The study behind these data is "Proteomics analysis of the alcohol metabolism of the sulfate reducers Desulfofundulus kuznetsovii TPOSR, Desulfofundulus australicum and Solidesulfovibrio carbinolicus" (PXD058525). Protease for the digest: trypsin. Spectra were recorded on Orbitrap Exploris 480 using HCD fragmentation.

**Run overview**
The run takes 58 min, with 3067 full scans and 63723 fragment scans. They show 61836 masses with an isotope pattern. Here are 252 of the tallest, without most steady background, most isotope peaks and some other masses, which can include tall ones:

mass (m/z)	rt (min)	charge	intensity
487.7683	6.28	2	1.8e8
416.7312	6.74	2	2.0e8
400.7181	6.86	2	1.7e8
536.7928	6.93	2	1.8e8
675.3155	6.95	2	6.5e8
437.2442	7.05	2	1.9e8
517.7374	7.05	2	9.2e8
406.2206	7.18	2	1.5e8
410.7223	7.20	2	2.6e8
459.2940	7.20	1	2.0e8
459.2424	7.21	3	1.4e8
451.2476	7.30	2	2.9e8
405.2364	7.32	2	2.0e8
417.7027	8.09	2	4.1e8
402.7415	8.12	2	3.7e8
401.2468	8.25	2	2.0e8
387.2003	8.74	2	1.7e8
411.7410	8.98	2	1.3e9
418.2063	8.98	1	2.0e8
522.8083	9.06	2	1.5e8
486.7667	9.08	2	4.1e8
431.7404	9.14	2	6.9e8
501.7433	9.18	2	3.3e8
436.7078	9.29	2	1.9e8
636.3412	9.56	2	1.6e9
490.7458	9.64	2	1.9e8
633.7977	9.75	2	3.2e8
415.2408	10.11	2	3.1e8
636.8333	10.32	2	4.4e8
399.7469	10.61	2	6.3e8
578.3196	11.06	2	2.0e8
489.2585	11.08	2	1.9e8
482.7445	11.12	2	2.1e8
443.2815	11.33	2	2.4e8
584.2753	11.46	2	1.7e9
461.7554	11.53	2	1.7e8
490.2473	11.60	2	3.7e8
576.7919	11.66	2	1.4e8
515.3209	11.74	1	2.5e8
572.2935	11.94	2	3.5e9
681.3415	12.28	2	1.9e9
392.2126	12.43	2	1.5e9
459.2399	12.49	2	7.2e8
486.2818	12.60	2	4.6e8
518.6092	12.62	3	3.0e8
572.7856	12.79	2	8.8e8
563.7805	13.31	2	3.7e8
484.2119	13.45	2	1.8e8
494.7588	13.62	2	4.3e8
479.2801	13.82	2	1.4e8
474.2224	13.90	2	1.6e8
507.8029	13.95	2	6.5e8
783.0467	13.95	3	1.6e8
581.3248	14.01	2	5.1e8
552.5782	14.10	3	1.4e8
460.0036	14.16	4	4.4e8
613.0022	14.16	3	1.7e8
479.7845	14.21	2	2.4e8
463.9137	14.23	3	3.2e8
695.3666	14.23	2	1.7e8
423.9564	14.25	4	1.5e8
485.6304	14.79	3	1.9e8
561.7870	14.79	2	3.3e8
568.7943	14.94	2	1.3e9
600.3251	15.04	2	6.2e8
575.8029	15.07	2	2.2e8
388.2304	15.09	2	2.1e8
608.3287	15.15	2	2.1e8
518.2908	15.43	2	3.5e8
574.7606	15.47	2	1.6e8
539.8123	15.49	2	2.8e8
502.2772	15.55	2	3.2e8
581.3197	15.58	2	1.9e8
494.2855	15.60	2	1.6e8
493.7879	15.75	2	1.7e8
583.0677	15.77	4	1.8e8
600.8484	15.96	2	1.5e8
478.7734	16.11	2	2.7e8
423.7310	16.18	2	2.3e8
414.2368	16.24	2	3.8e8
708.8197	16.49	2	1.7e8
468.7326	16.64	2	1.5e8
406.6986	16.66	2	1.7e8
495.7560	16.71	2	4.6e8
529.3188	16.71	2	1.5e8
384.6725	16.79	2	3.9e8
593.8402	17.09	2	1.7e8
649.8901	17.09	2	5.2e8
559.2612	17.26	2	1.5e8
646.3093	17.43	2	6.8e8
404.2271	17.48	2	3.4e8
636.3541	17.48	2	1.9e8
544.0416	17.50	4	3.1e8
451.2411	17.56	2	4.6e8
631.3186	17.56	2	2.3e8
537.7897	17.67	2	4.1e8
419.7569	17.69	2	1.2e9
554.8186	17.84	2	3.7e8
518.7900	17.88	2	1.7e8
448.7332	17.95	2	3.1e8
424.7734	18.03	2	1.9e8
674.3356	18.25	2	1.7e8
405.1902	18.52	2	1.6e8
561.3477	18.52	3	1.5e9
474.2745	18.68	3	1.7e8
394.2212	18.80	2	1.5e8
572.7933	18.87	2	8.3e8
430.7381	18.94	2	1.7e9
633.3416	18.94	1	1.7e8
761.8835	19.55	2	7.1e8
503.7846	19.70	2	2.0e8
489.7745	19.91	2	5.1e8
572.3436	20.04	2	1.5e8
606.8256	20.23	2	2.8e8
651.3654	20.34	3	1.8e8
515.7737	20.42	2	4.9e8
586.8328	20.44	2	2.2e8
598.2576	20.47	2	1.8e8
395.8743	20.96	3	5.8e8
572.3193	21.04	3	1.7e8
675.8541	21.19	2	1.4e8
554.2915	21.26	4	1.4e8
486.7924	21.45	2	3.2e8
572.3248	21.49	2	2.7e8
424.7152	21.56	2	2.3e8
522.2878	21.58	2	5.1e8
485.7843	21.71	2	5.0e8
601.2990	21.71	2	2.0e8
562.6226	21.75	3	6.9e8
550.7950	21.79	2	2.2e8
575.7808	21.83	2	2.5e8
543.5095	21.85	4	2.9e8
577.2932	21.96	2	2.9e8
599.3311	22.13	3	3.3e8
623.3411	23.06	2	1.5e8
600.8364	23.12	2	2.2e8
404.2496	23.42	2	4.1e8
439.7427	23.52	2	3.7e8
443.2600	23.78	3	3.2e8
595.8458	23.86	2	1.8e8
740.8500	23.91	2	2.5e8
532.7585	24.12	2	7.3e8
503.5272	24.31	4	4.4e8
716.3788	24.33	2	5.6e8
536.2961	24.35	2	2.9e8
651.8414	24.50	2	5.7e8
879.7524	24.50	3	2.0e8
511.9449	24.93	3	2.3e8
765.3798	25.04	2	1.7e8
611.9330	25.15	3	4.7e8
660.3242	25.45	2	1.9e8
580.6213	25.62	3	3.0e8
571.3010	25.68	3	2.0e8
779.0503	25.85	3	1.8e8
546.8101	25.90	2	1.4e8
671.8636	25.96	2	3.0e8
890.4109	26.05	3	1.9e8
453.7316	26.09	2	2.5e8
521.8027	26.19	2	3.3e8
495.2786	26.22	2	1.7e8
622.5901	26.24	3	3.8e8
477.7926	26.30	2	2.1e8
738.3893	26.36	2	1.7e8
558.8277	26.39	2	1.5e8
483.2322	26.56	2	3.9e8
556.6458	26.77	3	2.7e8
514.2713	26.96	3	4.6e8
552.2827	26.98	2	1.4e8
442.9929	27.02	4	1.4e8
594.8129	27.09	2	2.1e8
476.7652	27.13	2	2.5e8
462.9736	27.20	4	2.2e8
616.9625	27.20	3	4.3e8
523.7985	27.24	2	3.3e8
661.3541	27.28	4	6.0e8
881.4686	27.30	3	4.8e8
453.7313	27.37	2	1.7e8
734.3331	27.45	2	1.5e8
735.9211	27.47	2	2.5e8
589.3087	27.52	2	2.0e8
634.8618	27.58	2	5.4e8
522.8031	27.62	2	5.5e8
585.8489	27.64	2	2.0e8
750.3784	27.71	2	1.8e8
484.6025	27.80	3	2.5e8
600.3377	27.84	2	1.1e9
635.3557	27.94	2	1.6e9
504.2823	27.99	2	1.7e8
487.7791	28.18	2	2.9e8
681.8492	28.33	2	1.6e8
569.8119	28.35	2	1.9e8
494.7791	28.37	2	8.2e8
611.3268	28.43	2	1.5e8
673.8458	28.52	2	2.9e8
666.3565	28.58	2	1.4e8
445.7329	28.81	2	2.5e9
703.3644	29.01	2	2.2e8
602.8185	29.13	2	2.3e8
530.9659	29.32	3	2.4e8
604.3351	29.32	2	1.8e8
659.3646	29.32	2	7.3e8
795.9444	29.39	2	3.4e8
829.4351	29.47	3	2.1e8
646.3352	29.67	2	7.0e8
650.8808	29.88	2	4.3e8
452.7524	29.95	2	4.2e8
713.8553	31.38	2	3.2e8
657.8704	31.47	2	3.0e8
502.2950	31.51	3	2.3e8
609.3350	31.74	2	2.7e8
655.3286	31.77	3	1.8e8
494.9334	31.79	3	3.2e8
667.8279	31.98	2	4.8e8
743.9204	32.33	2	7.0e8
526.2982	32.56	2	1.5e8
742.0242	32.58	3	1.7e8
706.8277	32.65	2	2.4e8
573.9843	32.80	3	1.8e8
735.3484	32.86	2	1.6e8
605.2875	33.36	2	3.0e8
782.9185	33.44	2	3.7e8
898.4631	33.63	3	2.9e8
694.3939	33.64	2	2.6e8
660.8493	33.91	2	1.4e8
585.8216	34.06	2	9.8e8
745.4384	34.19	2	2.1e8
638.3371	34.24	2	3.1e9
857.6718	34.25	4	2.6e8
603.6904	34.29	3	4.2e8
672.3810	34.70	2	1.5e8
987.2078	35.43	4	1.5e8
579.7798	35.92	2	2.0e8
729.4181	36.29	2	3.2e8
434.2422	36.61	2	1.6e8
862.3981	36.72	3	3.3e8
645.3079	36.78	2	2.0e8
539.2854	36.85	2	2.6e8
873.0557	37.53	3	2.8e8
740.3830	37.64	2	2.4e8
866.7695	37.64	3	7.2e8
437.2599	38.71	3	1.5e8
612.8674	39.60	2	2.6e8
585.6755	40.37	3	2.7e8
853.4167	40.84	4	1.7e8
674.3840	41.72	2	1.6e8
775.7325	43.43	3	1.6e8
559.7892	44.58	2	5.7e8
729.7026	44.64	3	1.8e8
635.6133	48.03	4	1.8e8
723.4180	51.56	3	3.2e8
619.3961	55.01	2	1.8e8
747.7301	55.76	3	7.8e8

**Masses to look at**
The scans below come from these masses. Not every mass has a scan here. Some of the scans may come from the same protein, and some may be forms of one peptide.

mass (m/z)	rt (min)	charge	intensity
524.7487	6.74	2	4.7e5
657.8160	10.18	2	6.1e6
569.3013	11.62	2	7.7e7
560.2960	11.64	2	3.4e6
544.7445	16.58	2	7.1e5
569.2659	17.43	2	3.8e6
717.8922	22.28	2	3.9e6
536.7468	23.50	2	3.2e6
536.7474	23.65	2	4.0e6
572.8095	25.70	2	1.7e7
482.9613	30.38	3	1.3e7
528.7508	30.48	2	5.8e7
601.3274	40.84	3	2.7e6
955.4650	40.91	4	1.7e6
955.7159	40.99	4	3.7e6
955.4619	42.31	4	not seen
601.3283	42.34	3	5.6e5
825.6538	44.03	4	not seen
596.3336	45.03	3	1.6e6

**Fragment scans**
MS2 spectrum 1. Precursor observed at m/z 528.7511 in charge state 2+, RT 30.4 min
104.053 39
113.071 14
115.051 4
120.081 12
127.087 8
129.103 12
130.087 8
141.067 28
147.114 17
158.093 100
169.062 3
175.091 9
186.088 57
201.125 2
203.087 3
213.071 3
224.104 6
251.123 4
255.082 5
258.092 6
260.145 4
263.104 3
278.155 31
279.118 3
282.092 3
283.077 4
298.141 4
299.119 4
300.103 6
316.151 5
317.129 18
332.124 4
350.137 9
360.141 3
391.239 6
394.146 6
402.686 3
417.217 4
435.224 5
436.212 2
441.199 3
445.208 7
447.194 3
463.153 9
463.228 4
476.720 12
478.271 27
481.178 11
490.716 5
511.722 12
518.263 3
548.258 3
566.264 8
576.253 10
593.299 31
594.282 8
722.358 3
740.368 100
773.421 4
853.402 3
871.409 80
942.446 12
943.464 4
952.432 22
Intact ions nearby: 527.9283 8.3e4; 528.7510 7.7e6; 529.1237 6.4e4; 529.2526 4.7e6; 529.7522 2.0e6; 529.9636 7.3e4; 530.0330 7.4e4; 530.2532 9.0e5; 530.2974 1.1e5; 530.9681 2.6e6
Proposed sequence: NAMFDSIMK - high
Fragment assignments: {"y1": 147.114, "y2": 278.155, "y3": 391.239, "y4": 478.271, "y5": 593.299, "y6": 740.368, "y7": 871.409, "y7++": 436.212, "y8": 942.446, "b2": 186.088, "b3": 317.129, "y1-H2O": 129.103, "y1-NH3": 130.087, "y2-H2O": 260.145, "y6-H2O": 722.358, "y7-H2O": 853.402, "b2-NH3": 169.062, "b3-H2O": 299.119, "b3-NH3": 300.103, "a2": 158.093, "internal-AM-CO": 175.091, "internal-SI": 201.125, "internal-AM": 203.087, "internal-MF-CO": 251.123, "internal-FD": 263.104, "internal-MF": 279.118, "internal-DSI-H2O": 298.141, "internal-DSI": 316.151, "internal-FDS-H2O": 332.124, "internal-FDS": 350.137, "internal-MFD": 394.146, "internal-DSIM": 447.194, "internal-MFDS": 481.178, "immonium M": 104.053, "immonium F": 120.081}

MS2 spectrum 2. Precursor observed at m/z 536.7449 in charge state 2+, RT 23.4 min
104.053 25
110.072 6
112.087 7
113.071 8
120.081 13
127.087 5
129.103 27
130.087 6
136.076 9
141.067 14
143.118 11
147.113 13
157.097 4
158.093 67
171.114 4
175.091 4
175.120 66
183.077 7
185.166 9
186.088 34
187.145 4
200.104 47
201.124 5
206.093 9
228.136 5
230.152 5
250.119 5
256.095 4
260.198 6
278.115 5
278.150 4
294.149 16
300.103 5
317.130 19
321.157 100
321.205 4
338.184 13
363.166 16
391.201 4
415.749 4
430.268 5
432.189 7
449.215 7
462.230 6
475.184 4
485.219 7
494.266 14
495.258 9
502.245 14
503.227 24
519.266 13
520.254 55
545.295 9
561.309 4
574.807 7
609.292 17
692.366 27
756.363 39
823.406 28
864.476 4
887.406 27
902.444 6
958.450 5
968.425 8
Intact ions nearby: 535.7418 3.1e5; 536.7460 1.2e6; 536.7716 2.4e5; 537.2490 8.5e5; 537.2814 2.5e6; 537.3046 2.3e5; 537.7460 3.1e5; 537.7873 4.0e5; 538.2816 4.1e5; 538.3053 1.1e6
Relative to scan 1, this peptide measures about 15.99 Da heavier. Recurring here: scan 1's b2, b3 and y1. Moved by the same mass: scan 1's y2 to 294.149, y4 to 494.266, y5 to 609.292, y6 to 756.363, y7 to 887.406.
Proposed sequence: NAMFDSIM[+15.9949]K - high
Fragment assignments: {"y1": 147.113, "y2": 294.149, "y4": 494.266, "y5": 609.292, "y6": 756.363, "y7": 887.406, "y8": 958.450, "b2": 186.088, "b3": 317.130, "y1-H2O": 129.103, "y1-NH3": 130.087, "y2-CH4SO": 230.152, "y4-CH4SO": 430.268, "y5-CH4SO": 545.295, "y6-CH4SO": 692.366, "y7-CH4SO": 823.406, "b3-NH3": 300.103, "a2": 158.093, "immonium M": 104.053, "immonium F": 120.081}

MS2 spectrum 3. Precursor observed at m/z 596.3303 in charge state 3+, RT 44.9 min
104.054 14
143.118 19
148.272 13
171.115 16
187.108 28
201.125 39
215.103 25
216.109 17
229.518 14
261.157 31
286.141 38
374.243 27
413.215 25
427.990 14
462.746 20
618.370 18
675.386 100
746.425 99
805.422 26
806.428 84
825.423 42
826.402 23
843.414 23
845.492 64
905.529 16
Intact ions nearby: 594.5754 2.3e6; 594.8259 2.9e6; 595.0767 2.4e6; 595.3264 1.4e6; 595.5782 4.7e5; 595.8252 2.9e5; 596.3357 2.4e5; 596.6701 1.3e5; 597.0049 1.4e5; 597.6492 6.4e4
Proposed sequence: LGGNSLAETVVAGMIIGGK - fairly high
Fragment assignments: {"y3": 261.157, "y4": 374.243, "y6": 618.370, "y7": 675.386, "y8": 746.425, "y9": 845.492, "b2": 171.115, "b9": 843.414, "y2-NH3": 187.108, "b9-H2O": 825.423, "b9-NH3": 826.402, "a2": 143.118, "internal-SL": 201.125, "immonium M": 104.054}

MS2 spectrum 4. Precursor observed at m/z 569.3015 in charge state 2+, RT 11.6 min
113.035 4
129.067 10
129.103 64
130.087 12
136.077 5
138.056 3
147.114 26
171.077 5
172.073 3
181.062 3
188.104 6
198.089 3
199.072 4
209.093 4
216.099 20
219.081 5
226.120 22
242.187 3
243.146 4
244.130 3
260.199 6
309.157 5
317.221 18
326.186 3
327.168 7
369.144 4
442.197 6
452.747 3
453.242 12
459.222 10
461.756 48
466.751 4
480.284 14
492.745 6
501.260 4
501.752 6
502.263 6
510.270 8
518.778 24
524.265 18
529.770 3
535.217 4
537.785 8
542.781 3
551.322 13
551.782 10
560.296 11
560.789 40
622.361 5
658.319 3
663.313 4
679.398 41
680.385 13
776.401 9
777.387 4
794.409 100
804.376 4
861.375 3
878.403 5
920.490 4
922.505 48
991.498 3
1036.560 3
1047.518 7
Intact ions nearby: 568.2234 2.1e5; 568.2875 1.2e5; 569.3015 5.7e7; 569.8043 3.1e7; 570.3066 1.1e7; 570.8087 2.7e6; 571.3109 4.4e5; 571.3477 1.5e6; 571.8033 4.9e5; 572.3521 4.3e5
Proposed sequence: TNKDGAAYGLK - high
Fragment assignments: {"y1": 147.114, "y2": 260.199, "y3": 317.221, "y4": 480.284, "y5": 551.322, "y6": 622.361, "y8": 794.409, "y9": 922.505, "y9++": 461.756, "y10++": 518.778, "b2": 216.099, "b4": 459.222, "b7": 658.319, "b9": 878.403, "b10": 991.498, "y1-H2O": 129.103, "y1-NH3": 130.087, "y2-H2O": 242.187, "y8-H2O": 776.401, "y8-NH3": 777.387, "y9-H2O++": 452.747, "y9-NH3++": 453.242, "y10-NH3++": 510.270, "b2-H2O": 198.089, "b2-NH3": 199.072, "b3-H2O": 326.186, "b3-NH3": 327.168, "b4-NH3": 442.197, "b9-NH3": 861.375, "a2": 188.104, "parent-H2O++": 560.296, "parent-NH3++": 560.789, "internal-GA": 129.067, "internal-NK": 243.146, "internal-KD": 244.130, "immonium Y": 136.077}

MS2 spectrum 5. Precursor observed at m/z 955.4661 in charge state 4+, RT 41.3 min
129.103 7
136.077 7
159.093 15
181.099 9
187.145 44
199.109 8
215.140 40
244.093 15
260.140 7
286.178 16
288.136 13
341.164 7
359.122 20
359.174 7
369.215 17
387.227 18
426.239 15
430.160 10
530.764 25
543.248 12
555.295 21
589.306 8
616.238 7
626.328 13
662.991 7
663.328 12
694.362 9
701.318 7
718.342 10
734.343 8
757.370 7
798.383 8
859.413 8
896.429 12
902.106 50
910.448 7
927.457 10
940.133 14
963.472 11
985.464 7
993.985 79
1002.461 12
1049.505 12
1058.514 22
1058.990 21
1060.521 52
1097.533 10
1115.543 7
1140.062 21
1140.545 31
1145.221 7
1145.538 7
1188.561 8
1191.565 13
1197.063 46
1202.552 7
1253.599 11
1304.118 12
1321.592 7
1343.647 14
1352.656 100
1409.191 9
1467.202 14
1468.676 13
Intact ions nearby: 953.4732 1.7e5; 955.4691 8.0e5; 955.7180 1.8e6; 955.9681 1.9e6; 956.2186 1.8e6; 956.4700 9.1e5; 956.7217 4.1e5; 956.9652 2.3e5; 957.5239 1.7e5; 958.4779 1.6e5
Proposed sequence: TLATWADGADLPTLNYEPATHIFEMPPGDRGYGGGK - fairly high
Fragment assignments: {"y7": 694.362, "y10": 963.472, "y11": 1060.521, "y11++": 530.764, "y12": 1191.565, "y14++": 734.343, "y16++": 859.413, "y19++": 993.985, "y19+++": 662.991, "y20++": 1058.514, "y22++": 1197.063, "y22+++": 798.383, "y23++": 1253.599, "y24++": 1304.118, "y25++": 1352.656, "y25+++": 902.106, "y26++": 1409.191, "b2": 215.140, "b3": 286.178, "b4": 387.227, "b10": 1002.461, "b11": 1115.543, "y1-H2O": 129.103, "y19-NH3++": 985.464, "y20-H2O++": 1049.505, "y22-NH3++": 1188.561, "y25-H2O++": 1343.647, "b4-H2O": 369.215, "b5-H2O": 555.295, "b6-H2O": 626.328, "b11-H2O": 1097.533, "a2": 187.145, "internal-PT-H2O": 181.099, "internal-PT": 199.109, "internal-ADG": 244.093, "internal-TW-CO": 260.140, "internal-TW": 288.136, "internal-ATW-H2O": 341.164, "internal-DGAD": 359.122, "internal-ATW": 359.174, "internal-PTLN": 426.239, "internal-PTLNYE": 718.342, "immonium Y": 136.077, "immonium W": 159.093, "y19+++ isotope": 663.328}

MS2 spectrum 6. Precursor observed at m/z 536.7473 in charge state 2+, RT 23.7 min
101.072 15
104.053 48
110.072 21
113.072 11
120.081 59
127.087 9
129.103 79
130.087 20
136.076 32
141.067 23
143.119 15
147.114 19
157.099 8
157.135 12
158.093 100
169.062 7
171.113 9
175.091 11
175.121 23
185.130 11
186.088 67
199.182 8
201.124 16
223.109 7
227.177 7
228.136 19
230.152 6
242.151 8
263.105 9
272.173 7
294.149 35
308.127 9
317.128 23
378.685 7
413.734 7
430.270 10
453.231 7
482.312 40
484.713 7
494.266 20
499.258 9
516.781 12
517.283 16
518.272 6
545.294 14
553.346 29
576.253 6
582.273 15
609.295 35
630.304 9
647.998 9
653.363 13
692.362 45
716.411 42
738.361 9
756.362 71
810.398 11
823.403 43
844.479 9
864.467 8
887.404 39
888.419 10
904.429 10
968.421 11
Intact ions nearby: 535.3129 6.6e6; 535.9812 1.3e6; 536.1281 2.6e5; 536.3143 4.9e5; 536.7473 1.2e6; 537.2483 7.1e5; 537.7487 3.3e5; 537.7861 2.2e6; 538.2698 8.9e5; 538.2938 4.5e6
The same precursor as scan 2 and at about the same time. Shared peaks include that scan's b2, b3, y1, y2, y4, y5, y6 and y7.
Proposed sequence: NAMFDSIM[+15.9949]K - high
Fragment assignments: {"y1": 147.114, "y2": 294.149, "y4": 494.266, "y5": 609.295, "y6": 756.362, "y6++": 378.685, "y7": 887.404, "b2": 186.088, "b3": 317.128, "y1-H2O": 129.103, "y1-NH3": 130.087, "y2-CH4SO": 230.152, "y4-CH4SO": 430.270, "y5-CH4SO": 545.294, "y6-CH4SO": 692.362, "y7-CH4SO": 823.403, "b2-NH3": 169.062, "a2": 158.093, "internal-SI": 201.124, "internal-FD": 263.105, "immonium M": 104.053, "immonium F": 120.081}

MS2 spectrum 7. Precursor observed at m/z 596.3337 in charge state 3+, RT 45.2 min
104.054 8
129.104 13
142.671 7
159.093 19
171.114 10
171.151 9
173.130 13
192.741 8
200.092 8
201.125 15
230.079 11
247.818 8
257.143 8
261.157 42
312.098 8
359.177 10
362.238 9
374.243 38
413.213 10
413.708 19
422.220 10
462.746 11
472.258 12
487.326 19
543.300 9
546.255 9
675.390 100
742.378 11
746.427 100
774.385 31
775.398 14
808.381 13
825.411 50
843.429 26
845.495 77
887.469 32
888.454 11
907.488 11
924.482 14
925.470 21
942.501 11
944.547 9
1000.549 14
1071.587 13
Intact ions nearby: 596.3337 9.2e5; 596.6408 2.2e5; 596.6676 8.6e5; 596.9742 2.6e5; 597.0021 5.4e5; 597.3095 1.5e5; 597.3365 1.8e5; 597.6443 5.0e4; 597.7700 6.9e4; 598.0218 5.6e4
Same precursor as scan 3 and at about the same time. The peaks in common include that scan's b2, b9, y3, y4, y7, y8 and y9.
Proposed sequence: LGGNSLAETVVAGMIIGGK - high
Fragment assignments: {"y3": 261.157, "y4": 374.243, "y5": 487.326, "y7": 675.390, "y8": 746.427, "y9": 845.495, "b2": 171.114, "b8": 742.378, "b9": 843.429, "b10": 942.501, "y1-H2O": 129.104, "b9-H2O": 825.411, "b10-H2O": 924.482, "b10-NH3": 925.470, "internal-SL-CO": 173.130, "internal-SL": 201.125, "internal-VAGM": 359.177, "immonium M": 104.054}
Probable second peptide in the scan: NDWTSLALIDLDHFK (3+), giving b2 230.079, y6 774.385, y7 887.469, y8 1000.549, y9 1071.587

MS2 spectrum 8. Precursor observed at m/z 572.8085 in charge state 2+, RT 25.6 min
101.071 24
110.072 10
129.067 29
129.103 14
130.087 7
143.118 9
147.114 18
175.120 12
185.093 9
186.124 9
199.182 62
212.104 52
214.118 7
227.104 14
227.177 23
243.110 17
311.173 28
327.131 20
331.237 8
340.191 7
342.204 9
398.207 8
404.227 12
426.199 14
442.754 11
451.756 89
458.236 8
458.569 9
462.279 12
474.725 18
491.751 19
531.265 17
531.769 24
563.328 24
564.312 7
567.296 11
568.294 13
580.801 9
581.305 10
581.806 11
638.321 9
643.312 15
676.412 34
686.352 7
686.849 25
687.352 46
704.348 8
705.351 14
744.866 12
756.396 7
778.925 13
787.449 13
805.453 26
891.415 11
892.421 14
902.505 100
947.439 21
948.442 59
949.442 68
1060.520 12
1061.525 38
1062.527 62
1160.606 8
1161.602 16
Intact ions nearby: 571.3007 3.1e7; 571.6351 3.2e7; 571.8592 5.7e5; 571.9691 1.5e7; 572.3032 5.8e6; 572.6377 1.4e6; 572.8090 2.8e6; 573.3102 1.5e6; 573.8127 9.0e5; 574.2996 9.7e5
Proposed sequence: GANPELTMALK - high
Fragment assignments: {"y1": 147.114, "y3": 331.237, "y4": 462.279, "y5": 563.328, "y6": 676.412, "y7": 805.453, "y8": 902.505, "y8++": 451.756, "b2": 129.067, "b3": 243.110, "y1-H2O": 129.103, "y1-NH3": 130.087, "y7-H2O": 787.449, "y8-H2O++": 442.754, "a2": 101.071, "internal-PEL": 340.191, "internal-PELTMA": 643.312}
Probable second peptide in the scan: ILDPNVLGGEHYGTAR (3+), giving y1 175.120, b2 227.177, b3 342.204, y4 404.227, y6 704.348, y9 947.439, y10 1060.520

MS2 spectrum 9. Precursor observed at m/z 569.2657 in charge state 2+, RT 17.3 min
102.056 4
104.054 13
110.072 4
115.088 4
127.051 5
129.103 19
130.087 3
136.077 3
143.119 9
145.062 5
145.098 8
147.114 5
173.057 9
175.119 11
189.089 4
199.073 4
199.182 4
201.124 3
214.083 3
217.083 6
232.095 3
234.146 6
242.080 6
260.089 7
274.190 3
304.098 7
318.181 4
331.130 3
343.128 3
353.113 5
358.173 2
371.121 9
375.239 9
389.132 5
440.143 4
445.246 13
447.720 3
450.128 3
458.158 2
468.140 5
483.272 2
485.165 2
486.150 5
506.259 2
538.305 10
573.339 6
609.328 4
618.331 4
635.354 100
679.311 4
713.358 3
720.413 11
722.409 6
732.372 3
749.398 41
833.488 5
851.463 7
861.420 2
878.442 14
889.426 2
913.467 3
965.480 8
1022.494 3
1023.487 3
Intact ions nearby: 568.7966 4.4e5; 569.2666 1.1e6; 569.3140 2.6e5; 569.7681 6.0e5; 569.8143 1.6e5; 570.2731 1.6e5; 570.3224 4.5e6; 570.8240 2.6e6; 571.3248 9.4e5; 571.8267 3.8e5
Proposed sequence: N[+0.9840]GSENPYTVR - high
Fragment assignments: {"y1": 175.119, "y2": 274.190, "y3": 375.239, "y4": 538.305, "y5": 635.354, "y5++": 318.181, "y6": 749.398, "y7": 878.442, "y8": 965.480, "y9": 1022.494, "b2": 173.057, "b3": 260.089, "b4": 389.132, "y5-NH3": 618.331, "y6-NH3": 732.372, "y7-NH3": 861.420, "b3-H2O": 242.080, "b4-H2O": 371.121, "b5-H2O": 485.165, "b5-NH3": 486.150, "a2": 145.062, "a3": 232.095, "internal-SE-CO": 189.089, "internal-SE-H2O": 199.073, "internal-TV": 201.124, "internal-SE": 217.083, "immonium E": 102.056, "immonium Y": 136.077}

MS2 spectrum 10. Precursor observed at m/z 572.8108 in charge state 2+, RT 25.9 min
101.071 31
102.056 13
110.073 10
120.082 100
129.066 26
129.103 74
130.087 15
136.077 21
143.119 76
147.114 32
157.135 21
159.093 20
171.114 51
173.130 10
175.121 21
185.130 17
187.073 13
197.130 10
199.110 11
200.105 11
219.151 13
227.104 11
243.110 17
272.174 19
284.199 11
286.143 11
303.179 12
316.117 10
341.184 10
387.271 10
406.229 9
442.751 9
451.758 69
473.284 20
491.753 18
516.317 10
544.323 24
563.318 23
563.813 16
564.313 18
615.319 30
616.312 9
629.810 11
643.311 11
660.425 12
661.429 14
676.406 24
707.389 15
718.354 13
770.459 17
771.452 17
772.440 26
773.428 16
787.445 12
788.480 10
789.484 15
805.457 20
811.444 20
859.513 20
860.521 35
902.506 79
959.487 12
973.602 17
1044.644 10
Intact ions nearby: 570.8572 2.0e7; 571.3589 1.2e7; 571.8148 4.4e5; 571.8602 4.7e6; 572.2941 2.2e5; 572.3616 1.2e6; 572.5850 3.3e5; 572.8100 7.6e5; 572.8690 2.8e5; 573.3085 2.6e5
Same precursor as scan 8 and at about the same time. Shared peaks include that scan's b2, b3, y1, y5, y6, y7, y8 and y8++.
Proposed sequence: GANPELTMALK - high
Fragment assignments: {"y1": 147.114, "y5": 563.318, "y6": 676.406, "y7": 805.457, "y8": 902.506, "y8++": 451.758, "b2": 129.066, "b3": 243.110, "y1-H2O": 129.103, "y1-NH3": 130.087, "y7-H2O": 787.445, "y8-H2O++": 442.751, "a2": 101.071, "internal-PELTMA": 643.311, "immonium E": 102.056}

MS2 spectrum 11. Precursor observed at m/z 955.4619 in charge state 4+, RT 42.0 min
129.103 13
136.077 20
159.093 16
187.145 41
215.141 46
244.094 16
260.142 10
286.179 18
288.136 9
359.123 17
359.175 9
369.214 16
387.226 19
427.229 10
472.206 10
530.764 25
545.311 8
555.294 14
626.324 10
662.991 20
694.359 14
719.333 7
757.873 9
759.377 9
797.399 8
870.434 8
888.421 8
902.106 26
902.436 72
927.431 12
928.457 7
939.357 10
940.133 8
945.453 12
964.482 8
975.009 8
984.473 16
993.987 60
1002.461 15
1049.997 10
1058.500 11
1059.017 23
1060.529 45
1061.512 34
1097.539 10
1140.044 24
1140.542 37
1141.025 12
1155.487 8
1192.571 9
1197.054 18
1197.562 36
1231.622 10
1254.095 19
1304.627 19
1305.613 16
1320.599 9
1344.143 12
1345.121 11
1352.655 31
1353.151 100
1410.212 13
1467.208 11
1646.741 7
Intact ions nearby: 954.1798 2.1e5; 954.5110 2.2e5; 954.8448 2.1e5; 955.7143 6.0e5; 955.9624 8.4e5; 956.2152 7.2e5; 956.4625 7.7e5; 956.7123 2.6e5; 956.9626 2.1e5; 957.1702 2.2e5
The same precursor as scan 5. Shared peaks include scan 5's y11, y11++, y19++, y19+++, y20++, y22++, y25++ and y25+++.
Proposed sequence: TLATWADGADLPTLNYEPATHIFEMPPGDRGYGGGK - fairly high
Fragment assignments: {"y7": 694.359, "y11": 1060.529, "y11++": 530.764, "y13": 1320.599, "y18++": 945.453, "y19++": 993.987, "y19+++": 662.991, "y20++": 1058.500, "y21++": 1140.044, "y22++": 1197.054, "y25++": 1352.655, "y25+++": 902.106, "b2": 215.141, "b3": 286.179, "b4": 387.226, "b7": 759.377, "b10": 1002.461, "y1-H2O": 129.103, "y20-NH3++": 1049.997, "y25-NH3++": 1344.143, "b4-H2O": 369.214, "b5-H2O": 555.294, "b6-H2O": 626.324, "b11-H2O": 1097.539, "b24-H2O++": 1305.613, "a2": 187.145, "internal-ADG": 244.094, "internal-TW-CO": 260.142, "internal-TW": 288.136, "internal-DGAD": 359.123, "internal-ATW": 359.175, "immonium Y": 136.077, "immonium W": 159.093, "y25+++ isotope": 902.436, "y21++ isotope": 1140.542, "y22++ isotope": 1197.562}

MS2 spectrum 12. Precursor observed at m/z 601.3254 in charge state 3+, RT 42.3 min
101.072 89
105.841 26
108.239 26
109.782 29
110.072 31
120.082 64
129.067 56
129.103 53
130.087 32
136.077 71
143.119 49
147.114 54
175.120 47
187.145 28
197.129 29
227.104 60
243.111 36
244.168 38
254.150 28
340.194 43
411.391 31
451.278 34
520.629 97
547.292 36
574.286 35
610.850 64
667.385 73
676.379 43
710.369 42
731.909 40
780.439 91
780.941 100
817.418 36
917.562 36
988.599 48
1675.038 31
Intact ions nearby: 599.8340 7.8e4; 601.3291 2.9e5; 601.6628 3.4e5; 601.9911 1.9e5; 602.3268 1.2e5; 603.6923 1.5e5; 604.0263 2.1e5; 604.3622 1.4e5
Relative to scan 10, the neutral mass is about 657.35 Da heavier. Shared peaks include scan 10's b2, b3 and y1. Moved by the same mass, divided by the ion's charge: scan 10's y8++ to 780.439 (y14++ here).
Proposed sequence: GANPELTMALKIEGMVK - high
Fragment assignments: {"y1": 147.114, "y6": 676.379, "y8": 917.562, "y9": 988.599, "y11++": 610.850, "y12++": 667.385, "y13++": 731.909, "y14++": 780.439, "y14+++": 520.629, "b2": 129.067, "b3": 243.111, "y1-H2O": 129.103, "y1-NH3": 130.087, "a2": 101.072, "y14++ isotope": 780.941}

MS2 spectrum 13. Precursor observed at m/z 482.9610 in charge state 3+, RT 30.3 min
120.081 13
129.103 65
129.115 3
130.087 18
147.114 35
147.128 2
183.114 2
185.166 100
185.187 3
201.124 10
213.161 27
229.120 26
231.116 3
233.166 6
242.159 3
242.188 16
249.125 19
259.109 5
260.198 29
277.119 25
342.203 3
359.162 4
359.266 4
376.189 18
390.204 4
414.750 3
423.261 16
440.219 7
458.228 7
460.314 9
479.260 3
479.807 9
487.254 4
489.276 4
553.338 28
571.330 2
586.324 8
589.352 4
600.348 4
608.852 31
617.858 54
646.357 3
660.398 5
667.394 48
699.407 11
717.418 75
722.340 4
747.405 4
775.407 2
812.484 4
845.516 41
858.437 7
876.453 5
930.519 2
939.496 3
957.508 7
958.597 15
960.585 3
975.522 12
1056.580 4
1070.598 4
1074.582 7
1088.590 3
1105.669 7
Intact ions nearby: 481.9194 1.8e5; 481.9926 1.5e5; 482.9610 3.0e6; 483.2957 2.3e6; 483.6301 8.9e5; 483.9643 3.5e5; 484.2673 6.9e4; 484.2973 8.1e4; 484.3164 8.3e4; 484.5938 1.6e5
Proposed sequence: IVEFLKGAETVIK - high
Fragment assignments: {"y1": 147.114, "y2": 260.198, "y3": 359.266, "y4": 460.314, "y5": 589.352, "y6": 660.398, "y7": 717.418, "y8": 845.516, "y8++": 423.261, "y9": 958.597, "y9++": 479.807, "y10": 1105.669, "y10++": 553.338, "y11++": 617.858, "y12++": 667.394, "b2": 213.161, "b3": 342.203, "b4": 489.276, "y1-H2O": 129.103, "y1-NH3": 130.087, "y2-H2O": 242.188, "y7-H2O": 699.407, "y8-NH3++": 414.750, "y11-H2O++": 608.852, "b10-H2O": 1070.598, "a2": 185.166, "internal-TV-H2O": 183.114, "internal-TV": 201.124, "internal-VE": 229.120, "internal-EF-CO": 249.125, "internal-EF-H2O": 259.109, "internal-EF": 277.119, "internal-VEF": 376.189, "internal-EFL": 390.204, "immonium F": 120.081}

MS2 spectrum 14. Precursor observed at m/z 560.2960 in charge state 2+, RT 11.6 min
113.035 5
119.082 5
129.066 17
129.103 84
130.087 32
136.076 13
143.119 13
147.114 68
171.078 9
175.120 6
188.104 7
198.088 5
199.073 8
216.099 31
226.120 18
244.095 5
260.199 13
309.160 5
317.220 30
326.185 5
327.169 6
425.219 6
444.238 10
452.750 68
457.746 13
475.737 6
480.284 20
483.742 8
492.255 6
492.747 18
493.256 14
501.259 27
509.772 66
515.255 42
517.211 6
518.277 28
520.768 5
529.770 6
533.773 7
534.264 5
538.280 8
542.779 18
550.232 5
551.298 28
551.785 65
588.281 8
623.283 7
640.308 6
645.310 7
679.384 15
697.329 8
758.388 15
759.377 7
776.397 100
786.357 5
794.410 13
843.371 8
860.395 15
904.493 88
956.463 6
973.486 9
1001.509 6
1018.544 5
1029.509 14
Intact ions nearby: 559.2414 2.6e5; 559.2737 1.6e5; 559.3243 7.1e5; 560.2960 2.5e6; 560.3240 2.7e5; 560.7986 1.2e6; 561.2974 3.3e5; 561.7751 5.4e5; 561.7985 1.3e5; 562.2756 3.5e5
Against scan 4, this peptide measures about 18.01 Da lighter. Shared peaks include scan 4's b2, y1, y2, y3 and y4. Moved by the same mass: scan 4's b7 to 640.308, b9 to 860.395, b10 to 973.486, y8 to 776.397, y9 to 904.493.
Proposed sequence: TNKD[-18.0106]GAAYGLK - fairly high
Fragment assignments: {"y1": 147.114, "y2": 260.199, "y3": 317.220, "y4": 480.284, "y7": 679.384, "y8": 776.397, "y9": 904.493, "y9++": 452.750, "y10": 1018.544, "y10++": 509.772, "b2": 216.099, "b7": 640.308, "b9": 860.395, "b10": 973.486, "y1-H2O": 129.103, "y1-NH3": 130.087, "y8-H2O": 758.388, "y8-NH3": 759.377, "y9-NH3++": 444.238, "y10-NH3": 1001.509, "y10-NH3++": 501.259, "b2-H2O": 198.088, "b2-NH3": 199.073, "b3-H2O": 326.185, "b3-NH3": 327.169, "b7-NH3": 623.283, "b9-NH3": 843.371, "a2": 188.104, "parent-NH3++": 551.785, "internal-GA": 129.066, "internal-KD[-18.0106]": 226.120, "immonium Y": 136.076}

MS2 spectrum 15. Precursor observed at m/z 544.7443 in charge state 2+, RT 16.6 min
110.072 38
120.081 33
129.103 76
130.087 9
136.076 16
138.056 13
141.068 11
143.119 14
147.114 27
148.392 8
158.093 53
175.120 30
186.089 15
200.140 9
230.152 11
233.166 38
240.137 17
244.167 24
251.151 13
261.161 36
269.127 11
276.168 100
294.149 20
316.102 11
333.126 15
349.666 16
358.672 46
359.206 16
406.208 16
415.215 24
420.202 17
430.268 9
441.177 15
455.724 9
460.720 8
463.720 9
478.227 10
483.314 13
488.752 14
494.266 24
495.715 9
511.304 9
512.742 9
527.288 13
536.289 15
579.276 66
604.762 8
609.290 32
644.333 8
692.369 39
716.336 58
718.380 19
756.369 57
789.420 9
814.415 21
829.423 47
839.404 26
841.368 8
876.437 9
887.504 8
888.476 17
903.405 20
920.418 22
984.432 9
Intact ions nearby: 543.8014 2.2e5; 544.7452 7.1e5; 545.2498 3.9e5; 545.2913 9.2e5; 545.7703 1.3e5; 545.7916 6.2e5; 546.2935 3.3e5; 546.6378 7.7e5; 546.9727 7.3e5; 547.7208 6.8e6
Against scan 6, this peptide measures about 15.99 Da heavier. The peaks in common include scan 6's b2, y1, y2, y4, y5 and y6. Shifted by that mass: scan 6's b3 to 333.126, y7 to 903.405.
Proposed sequence: NAM[+15.9949]FDSIM[+15.9949]K - high
Fragment assignments: {"y1": 147.114, "y2": 294.149, "y4": 494.266, "y5": 609.290, "y6": 756.369, "y7": 903.405, "b2": 186.089, "b3": 333.126, "y1-H2O": 129.103, "y1-NH3": 130.087, "y2-CH4SO": 230.152, "y4-CH4SO": 430.268, "y6-CH4SO": 692.369, "y7-CH4SO": 839.404, "b3-CH4SO": 269.127, "b3-NH3": 316.102, "a2": 158.093, "immonium F": 120.081}

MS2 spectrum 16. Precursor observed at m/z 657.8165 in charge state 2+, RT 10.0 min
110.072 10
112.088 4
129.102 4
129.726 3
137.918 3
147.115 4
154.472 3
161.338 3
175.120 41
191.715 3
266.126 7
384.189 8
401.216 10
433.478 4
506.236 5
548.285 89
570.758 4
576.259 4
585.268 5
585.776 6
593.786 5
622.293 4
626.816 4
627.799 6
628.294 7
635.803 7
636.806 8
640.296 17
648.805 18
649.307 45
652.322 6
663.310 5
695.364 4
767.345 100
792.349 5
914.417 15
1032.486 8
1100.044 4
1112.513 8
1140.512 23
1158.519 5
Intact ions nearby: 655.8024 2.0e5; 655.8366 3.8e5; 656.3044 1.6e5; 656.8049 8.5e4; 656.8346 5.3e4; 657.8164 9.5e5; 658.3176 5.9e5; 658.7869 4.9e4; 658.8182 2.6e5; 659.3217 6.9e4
Proposed sequence: GAHTREDFPER - high
Fragment assignments: {"y1": 175.120, "y3": 401.216, "y4": 548.285, "y5": 663.310, "y6": 792.349, "y9++": 593.786, "b3": 266.126, "b6": 652.322, "b7": 767.345, "b8": 914.417, "b9++": 506.236, "b10": 1140.512, "b10++": 570.758, "y3-NH3": 384.189, "y8-NH3": 1032.486, "y9-NH3++": 585.268, "a10": 1112.513, "parent-H2O++": 648.805, "parent-NH3++": 649.307, "immonium H": 110.072, "immonium R-NH3": 112.088}

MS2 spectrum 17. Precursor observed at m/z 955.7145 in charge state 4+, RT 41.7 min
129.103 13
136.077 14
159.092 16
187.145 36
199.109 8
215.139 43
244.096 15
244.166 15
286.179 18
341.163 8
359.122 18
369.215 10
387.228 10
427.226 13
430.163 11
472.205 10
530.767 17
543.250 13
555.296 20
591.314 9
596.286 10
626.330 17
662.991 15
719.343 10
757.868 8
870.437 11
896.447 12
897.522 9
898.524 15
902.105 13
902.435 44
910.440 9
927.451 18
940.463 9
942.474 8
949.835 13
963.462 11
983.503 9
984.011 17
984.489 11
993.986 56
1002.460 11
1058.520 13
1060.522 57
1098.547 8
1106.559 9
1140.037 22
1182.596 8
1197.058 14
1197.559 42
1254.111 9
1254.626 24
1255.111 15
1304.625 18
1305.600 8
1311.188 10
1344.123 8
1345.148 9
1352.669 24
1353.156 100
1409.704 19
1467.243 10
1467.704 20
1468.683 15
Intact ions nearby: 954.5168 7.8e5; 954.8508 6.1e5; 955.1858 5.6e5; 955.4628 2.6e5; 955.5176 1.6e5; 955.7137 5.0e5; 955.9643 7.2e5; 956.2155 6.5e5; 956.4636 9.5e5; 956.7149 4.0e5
Compared with scan 5, this peptide measures about 0.99 Da heavier. The peaks in common include that scan's b4, b10, y10, y11, y11++, y19++, y19+++ and y20++. Shifted by that mass, divided by the ion's charge: scan 5's y22++ to 1197.559, y23++ to 1254.111, y24++ to 1304.625, y25++ to 1353.156, y25+++ to 902.435.
Proposed sequence: TLATWADGADLPTLN[+0.9840]YEPATHIFEMPPGDRGYGGGK - medium; else TLATWADGADLPTLNYEPATHIFEMPPGDRGYGGGK at M+1 - very low
Either deamidation, or the instrument picked a heavier isotope.
Fragment assignments for the leading candidate: {"y10": 963.462, "y11": 1060.522, "y11++": 530.767, "y12++": 596.286, "y14": 1467.704, "y19++": 993.986, "y19+++": 662.991, "y20++": 1058.520, "y21++": 1140.037, "y22++": 1197.559, "y23++": 1254.111, "y24++": 1304.625, "y25++": 1353.156, "y25+++": 902.435, "y26++": 1409.704, "b2": 215.139, "b3": 286.179, "b4": 387.228, "b10": 1002.460, "y1-H2O": 129.103, "y25-H2O++": 1344.123, "b4-H2O": 369.215, "b5-H2O": 555.296, "b6-H2O": 626.330, "b27-H2O++": 1468.683, "a2": 187.145, "internal-PT": 199.109, "internal-ADG": 244.096, "internal-DGAD": 359.122, "internal-DLPT": 427.226, "immonium Y": 136.077, "immonium W": 159.092}

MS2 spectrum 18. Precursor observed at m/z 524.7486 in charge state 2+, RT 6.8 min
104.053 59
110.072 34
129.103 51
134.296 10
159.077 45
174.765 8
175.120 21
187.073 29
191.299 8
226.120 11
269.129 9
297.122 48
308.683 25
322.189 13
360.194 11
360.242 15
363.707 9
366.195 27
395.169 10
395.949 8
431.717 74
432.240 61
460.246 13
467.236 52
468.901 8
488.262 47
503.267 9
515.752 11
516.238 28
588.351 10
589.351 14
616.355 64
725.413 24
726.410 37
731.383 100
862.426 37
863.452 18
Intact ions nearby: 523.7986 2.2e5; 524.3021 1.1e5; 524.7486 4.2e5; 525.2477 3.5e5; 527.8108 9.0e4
Proposed sequence: DAMDKQNAR - high
Fragment assignments: {"y1": 175.120, "y4": 488.262, "y5": 616.355, "y5++": 308.683, "y6": 731.383, "y6++": 366.195, "y7": 862.426, "y7++": 431.717, "y8++": 467.236, "b2": 187.073, "a2": 159.077, "parent-NH3++": 516.238, "immonium M": 104.053}

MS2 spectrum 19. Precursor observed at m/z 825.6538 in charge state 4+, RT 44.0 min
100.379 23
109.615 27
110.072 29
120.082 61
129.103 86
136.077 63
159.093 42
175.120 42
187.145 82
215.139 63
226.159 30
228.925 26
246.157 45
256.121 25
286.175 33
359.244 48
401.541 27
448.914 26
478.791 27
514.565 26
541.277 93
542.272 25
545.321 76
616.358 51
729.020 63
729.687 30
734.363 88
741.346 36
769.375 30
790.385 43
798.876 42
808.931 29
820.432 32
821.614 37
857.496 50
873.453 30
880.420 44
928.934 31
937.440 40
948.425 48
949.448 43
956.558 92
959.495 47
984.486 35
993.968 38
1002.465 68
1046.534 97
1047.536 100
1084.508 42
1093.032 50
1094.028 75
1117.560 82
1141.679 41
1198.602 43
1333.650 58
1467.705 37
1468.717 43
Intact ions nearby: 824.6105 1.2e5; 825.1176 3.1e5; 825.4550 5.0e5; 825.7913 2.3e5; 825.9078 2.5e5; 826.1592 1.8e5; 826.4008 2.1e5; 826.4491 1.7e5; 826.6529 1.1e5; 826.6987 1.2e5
Against scan 11, the neutral mass is about 519.23 Da lighter. The peaks in common include scan 11's b2, b3 and b10. Moved by the same mass, divided by the ion's charge: that scan's y19++ to 734.363 (y13++ here), y20++ to 798.876 (y14++ here), y21++ to 880.420 (y15++ here), y22++ to 937.440 (y16++ here), y25++ to 1093.032 (y19++ here).
Proposed sequence: TLATWADGADLPTLNYEPATHIFEMPPGDR - fairly high
Fragment assignments: {"y1": 175.120, "y5": 541.277, "y8": 948.425, "y13": 1467.705, "y13++": 734.363, "y14++": 798.876, "y15++": 880.420, "y16++": 937.440, "y17++": 993.968, "y19++": 1093.032, "y19+++": 729.020, "b2": 215.139, "b3": 286.175, "b10": 1002.465, "y16-NH3++": 928.934, "y19-NH3++": 1084.508, "b7-H2O": 741.346, "b27-NH3++": 1468.717, "a2": 187.145, "immonium H": 110.072, "immonium F": 120.082, "immonium Y": 136.077, "immonium W": 159.093}
Probable second peptide in the scan: KPIIYAGGGVIASEASDDLAWLAR (3+), giving y2 246.157, y3 359.244, y4 545.321, y5 616.358, b9 857.496, b10 956.558, y8 959.495, y9 1046.534, y12 1333.650

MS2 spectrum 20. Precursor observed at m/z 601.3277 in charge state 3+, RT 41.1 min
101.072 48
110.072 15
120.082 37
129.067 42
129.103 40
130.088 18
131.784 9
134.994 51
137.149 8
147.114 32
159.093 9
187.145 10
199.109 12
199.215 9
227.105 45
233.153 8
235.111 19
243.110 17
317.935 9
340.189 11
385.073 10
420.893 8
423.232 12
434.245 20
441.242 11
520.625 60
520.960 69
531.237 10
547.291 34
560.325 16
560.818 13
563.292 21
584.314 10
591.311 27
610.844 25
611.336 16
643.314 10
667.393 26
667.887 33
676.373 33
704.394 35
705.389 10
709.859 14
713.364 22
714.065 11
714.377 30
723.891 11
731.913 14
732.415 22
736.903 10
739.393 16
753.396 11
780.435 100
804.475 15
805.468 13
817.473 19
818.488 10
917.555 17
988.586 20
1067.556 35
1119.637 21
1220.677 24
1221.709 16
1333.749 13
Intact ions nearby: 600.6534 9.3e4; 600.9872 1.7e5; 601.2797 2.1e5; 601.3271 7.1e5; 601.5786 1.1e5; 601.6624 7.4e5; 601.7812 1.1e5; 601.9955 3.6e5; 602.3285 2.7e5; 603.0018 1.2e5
Same precursor as scan 12. Recurring here: that scan's y6, y8, y9, y11++, y12++, y13++, y14++ and y14+++.
Proposed sequence: GANPELTMALKIEGMVK - high
Fragment assignments: {"y1": 147.114, "y4": 434.245, "y5": 563.292, "y6": 676.373, "y7": 804.475, "y8": 917.555, "y9": 988.586, "y10": 1119.637, "y10++": 560.325, "y11": 1220.677, "y11++": 610.844, "y12": 1333.749, "y12++": 667.393, "y13++": 731.913, "y14++": 780.435, "y14+++": 520.625, "b2": 129.067, "b3": 243.110, "b14++": 713.364, "y1-H2O": 129.103, "y1-NH3": 130.088, "b12-H2O++": 611.336, "a2": 101.072, "internal-PEL": 340.189, "internal-PELTMA": 643.314, "y14+++ isotope": 520.960, "y13++ isotope": 732.415}

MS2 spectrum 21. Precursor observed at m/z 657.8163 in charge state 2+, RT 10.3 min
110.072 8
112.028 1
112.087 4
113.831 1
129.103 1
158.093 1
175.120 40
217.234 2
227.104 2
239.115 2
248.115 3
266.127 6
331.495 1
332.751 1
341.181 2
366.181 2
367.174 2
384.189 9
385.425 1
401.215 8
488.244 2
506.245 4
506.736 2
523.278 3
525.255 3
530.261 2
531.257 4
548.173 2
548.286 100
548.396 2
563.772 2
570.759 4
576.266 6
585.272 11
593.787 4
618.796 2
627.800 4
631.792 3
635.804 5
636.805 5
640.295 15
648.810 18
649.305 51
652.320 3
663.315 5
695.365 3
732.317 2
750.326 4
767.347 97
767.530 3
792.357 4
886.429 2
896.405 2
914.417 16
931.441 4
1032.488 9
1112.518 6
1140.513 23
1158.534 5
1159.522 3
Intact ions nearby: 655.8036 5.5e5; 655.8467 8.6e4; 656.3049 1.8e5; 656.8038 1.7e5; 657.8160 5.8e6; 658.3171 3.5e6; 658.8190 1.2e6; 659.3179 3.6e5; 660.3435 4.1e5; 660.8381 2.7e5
Same precursor as scan 16 and at about the same time. Shared peaks include that scan's b10, b10++, y1, y3, y4, y5, y6 and y9++.
Proposed sequence: GAHTREDFPER - high
Fragment assignments: {"y1": 175.120, "y3": 401.215, "y4": 548.286, "y5": 663.315, "y6": 792.357, "y8++": 525.255, "y9++": 593.787, "b3": 266.127, "b4": 367.174, "b5": 523.278, "b6": 652.320, "b7": 767.347, "b8": 914.417, "b10": 1140.513, "b10++": 570.759, "y1-NH3": 158.093, "y3-NH3": 384.189, "y4-NH3": 531.257, "y7-NH3": 931.441, "y8-NH3": 1032.488, "y9-NH3++": 585.272, "b3-H2O": 248.115, "b7-NH3": 750.326, "b8-H2O": 896.405, "a10": 1112.518, "parent-H2O++": 648.810, "parent-NH3++": 649.305, "internal-PE": 227.104, "internal-HT": 239.115, "immonium H": 110.072, "immonium R-NH3": 112.087}

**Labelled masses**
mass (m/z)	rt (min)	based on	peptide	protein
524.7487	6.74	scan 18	DAMDKQNAR	succinate dehydrogenase (A0A4P6HHJ3)
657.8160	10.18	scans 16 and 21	GAHTREDFPER	succinate dehydrogenase (A0A4P6HHJ3)
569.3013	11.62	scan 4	TNKDGAAYGLK	succinate dehydrogenase (A0A4P6HHJ3)
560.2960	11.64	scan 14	TNKD[-18.0106]GAAYGLK	succinate dehydrogenase (A0A4P6HHJ3)
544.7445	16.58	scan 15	NAM[+15.9949]FDSIM[+15.9949]K	succinate dehydrogenase (A0A4P6HHJ3)
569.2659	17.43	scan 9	N[+0.9840]GSENPYTVR	succinate dehydrogenase (A0A4P6HHJ3)
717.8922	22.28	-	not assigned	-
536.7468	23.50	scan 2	NAMFDSIM[+15.9949]K	succinate dehydrogenase (A0A4P6HHJ3)
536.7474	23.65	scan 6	NAMFDSIM[+15.9949]K	succinate dehydrogenase (A0A4P6HHJ3)
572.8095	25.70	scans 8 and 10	GANPELTMALK	succinate dehydrogenase (A0A4P6HHJ3)
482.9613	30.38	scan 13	IVEFLKGAETVIK	succinate dehydrogenase (A0A4P6HHJ3)
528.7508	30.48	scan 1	NAMFDSIMK	succinate dehydrogenase (A0A4P6HHJ3)
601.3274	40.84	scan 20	GANPELTMALKIEGMVK	succinate dehydrogenase (A0A4P6HHJ3)
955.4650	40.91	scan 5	TLATWADGADLPTLNYEPATHIFEMPPGDRGYGGGK	succinate dehydrogenase (A0A4P6HHJ3)
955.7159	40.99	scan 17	TLATWADGADLPTLN[+0.9840]YEPATHIFEMPPGDRGYGGGK (uncertain)	succinate dehydrogenase (A0A4P6HHJ3)
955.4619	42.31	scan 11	TLATWADGADLPTLNYEPATHIFEMPPGDRGYGGGK	succinate dehydrogenase (A0A4P6HHJ3)
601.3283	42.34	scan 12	GANPELTMALKIEGMVK	succinate dehydrogenase (A0A4P6HHJ3)
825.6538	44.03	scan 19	TLATWADGADLPTLNYEPATHIFEMPPGDR	succinate dehydrogenase (A0A4P6HHJ3)
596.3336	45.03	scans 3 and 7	LGGNSLAETVVAGMIIGGK	succinate dehydrogenase (A0A4P6HHJ3)

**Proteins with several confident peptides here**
- Scans 1, 2, 3, 4, 5, 6, 7, 8, 9, 10, 11, 12, 13, 14, 15, 16, 17, 18, 19, 20 and 21: 11 peptides of succinate dehydrogenase (C3Y92_04765, A0A4P6HHJ3, Solidesulfovibrio carbinolicus). These scans cover residues 377-387, 406-437, 443-451, 460-478, 514-530, 547-557 and 566-601 of its 607 residues.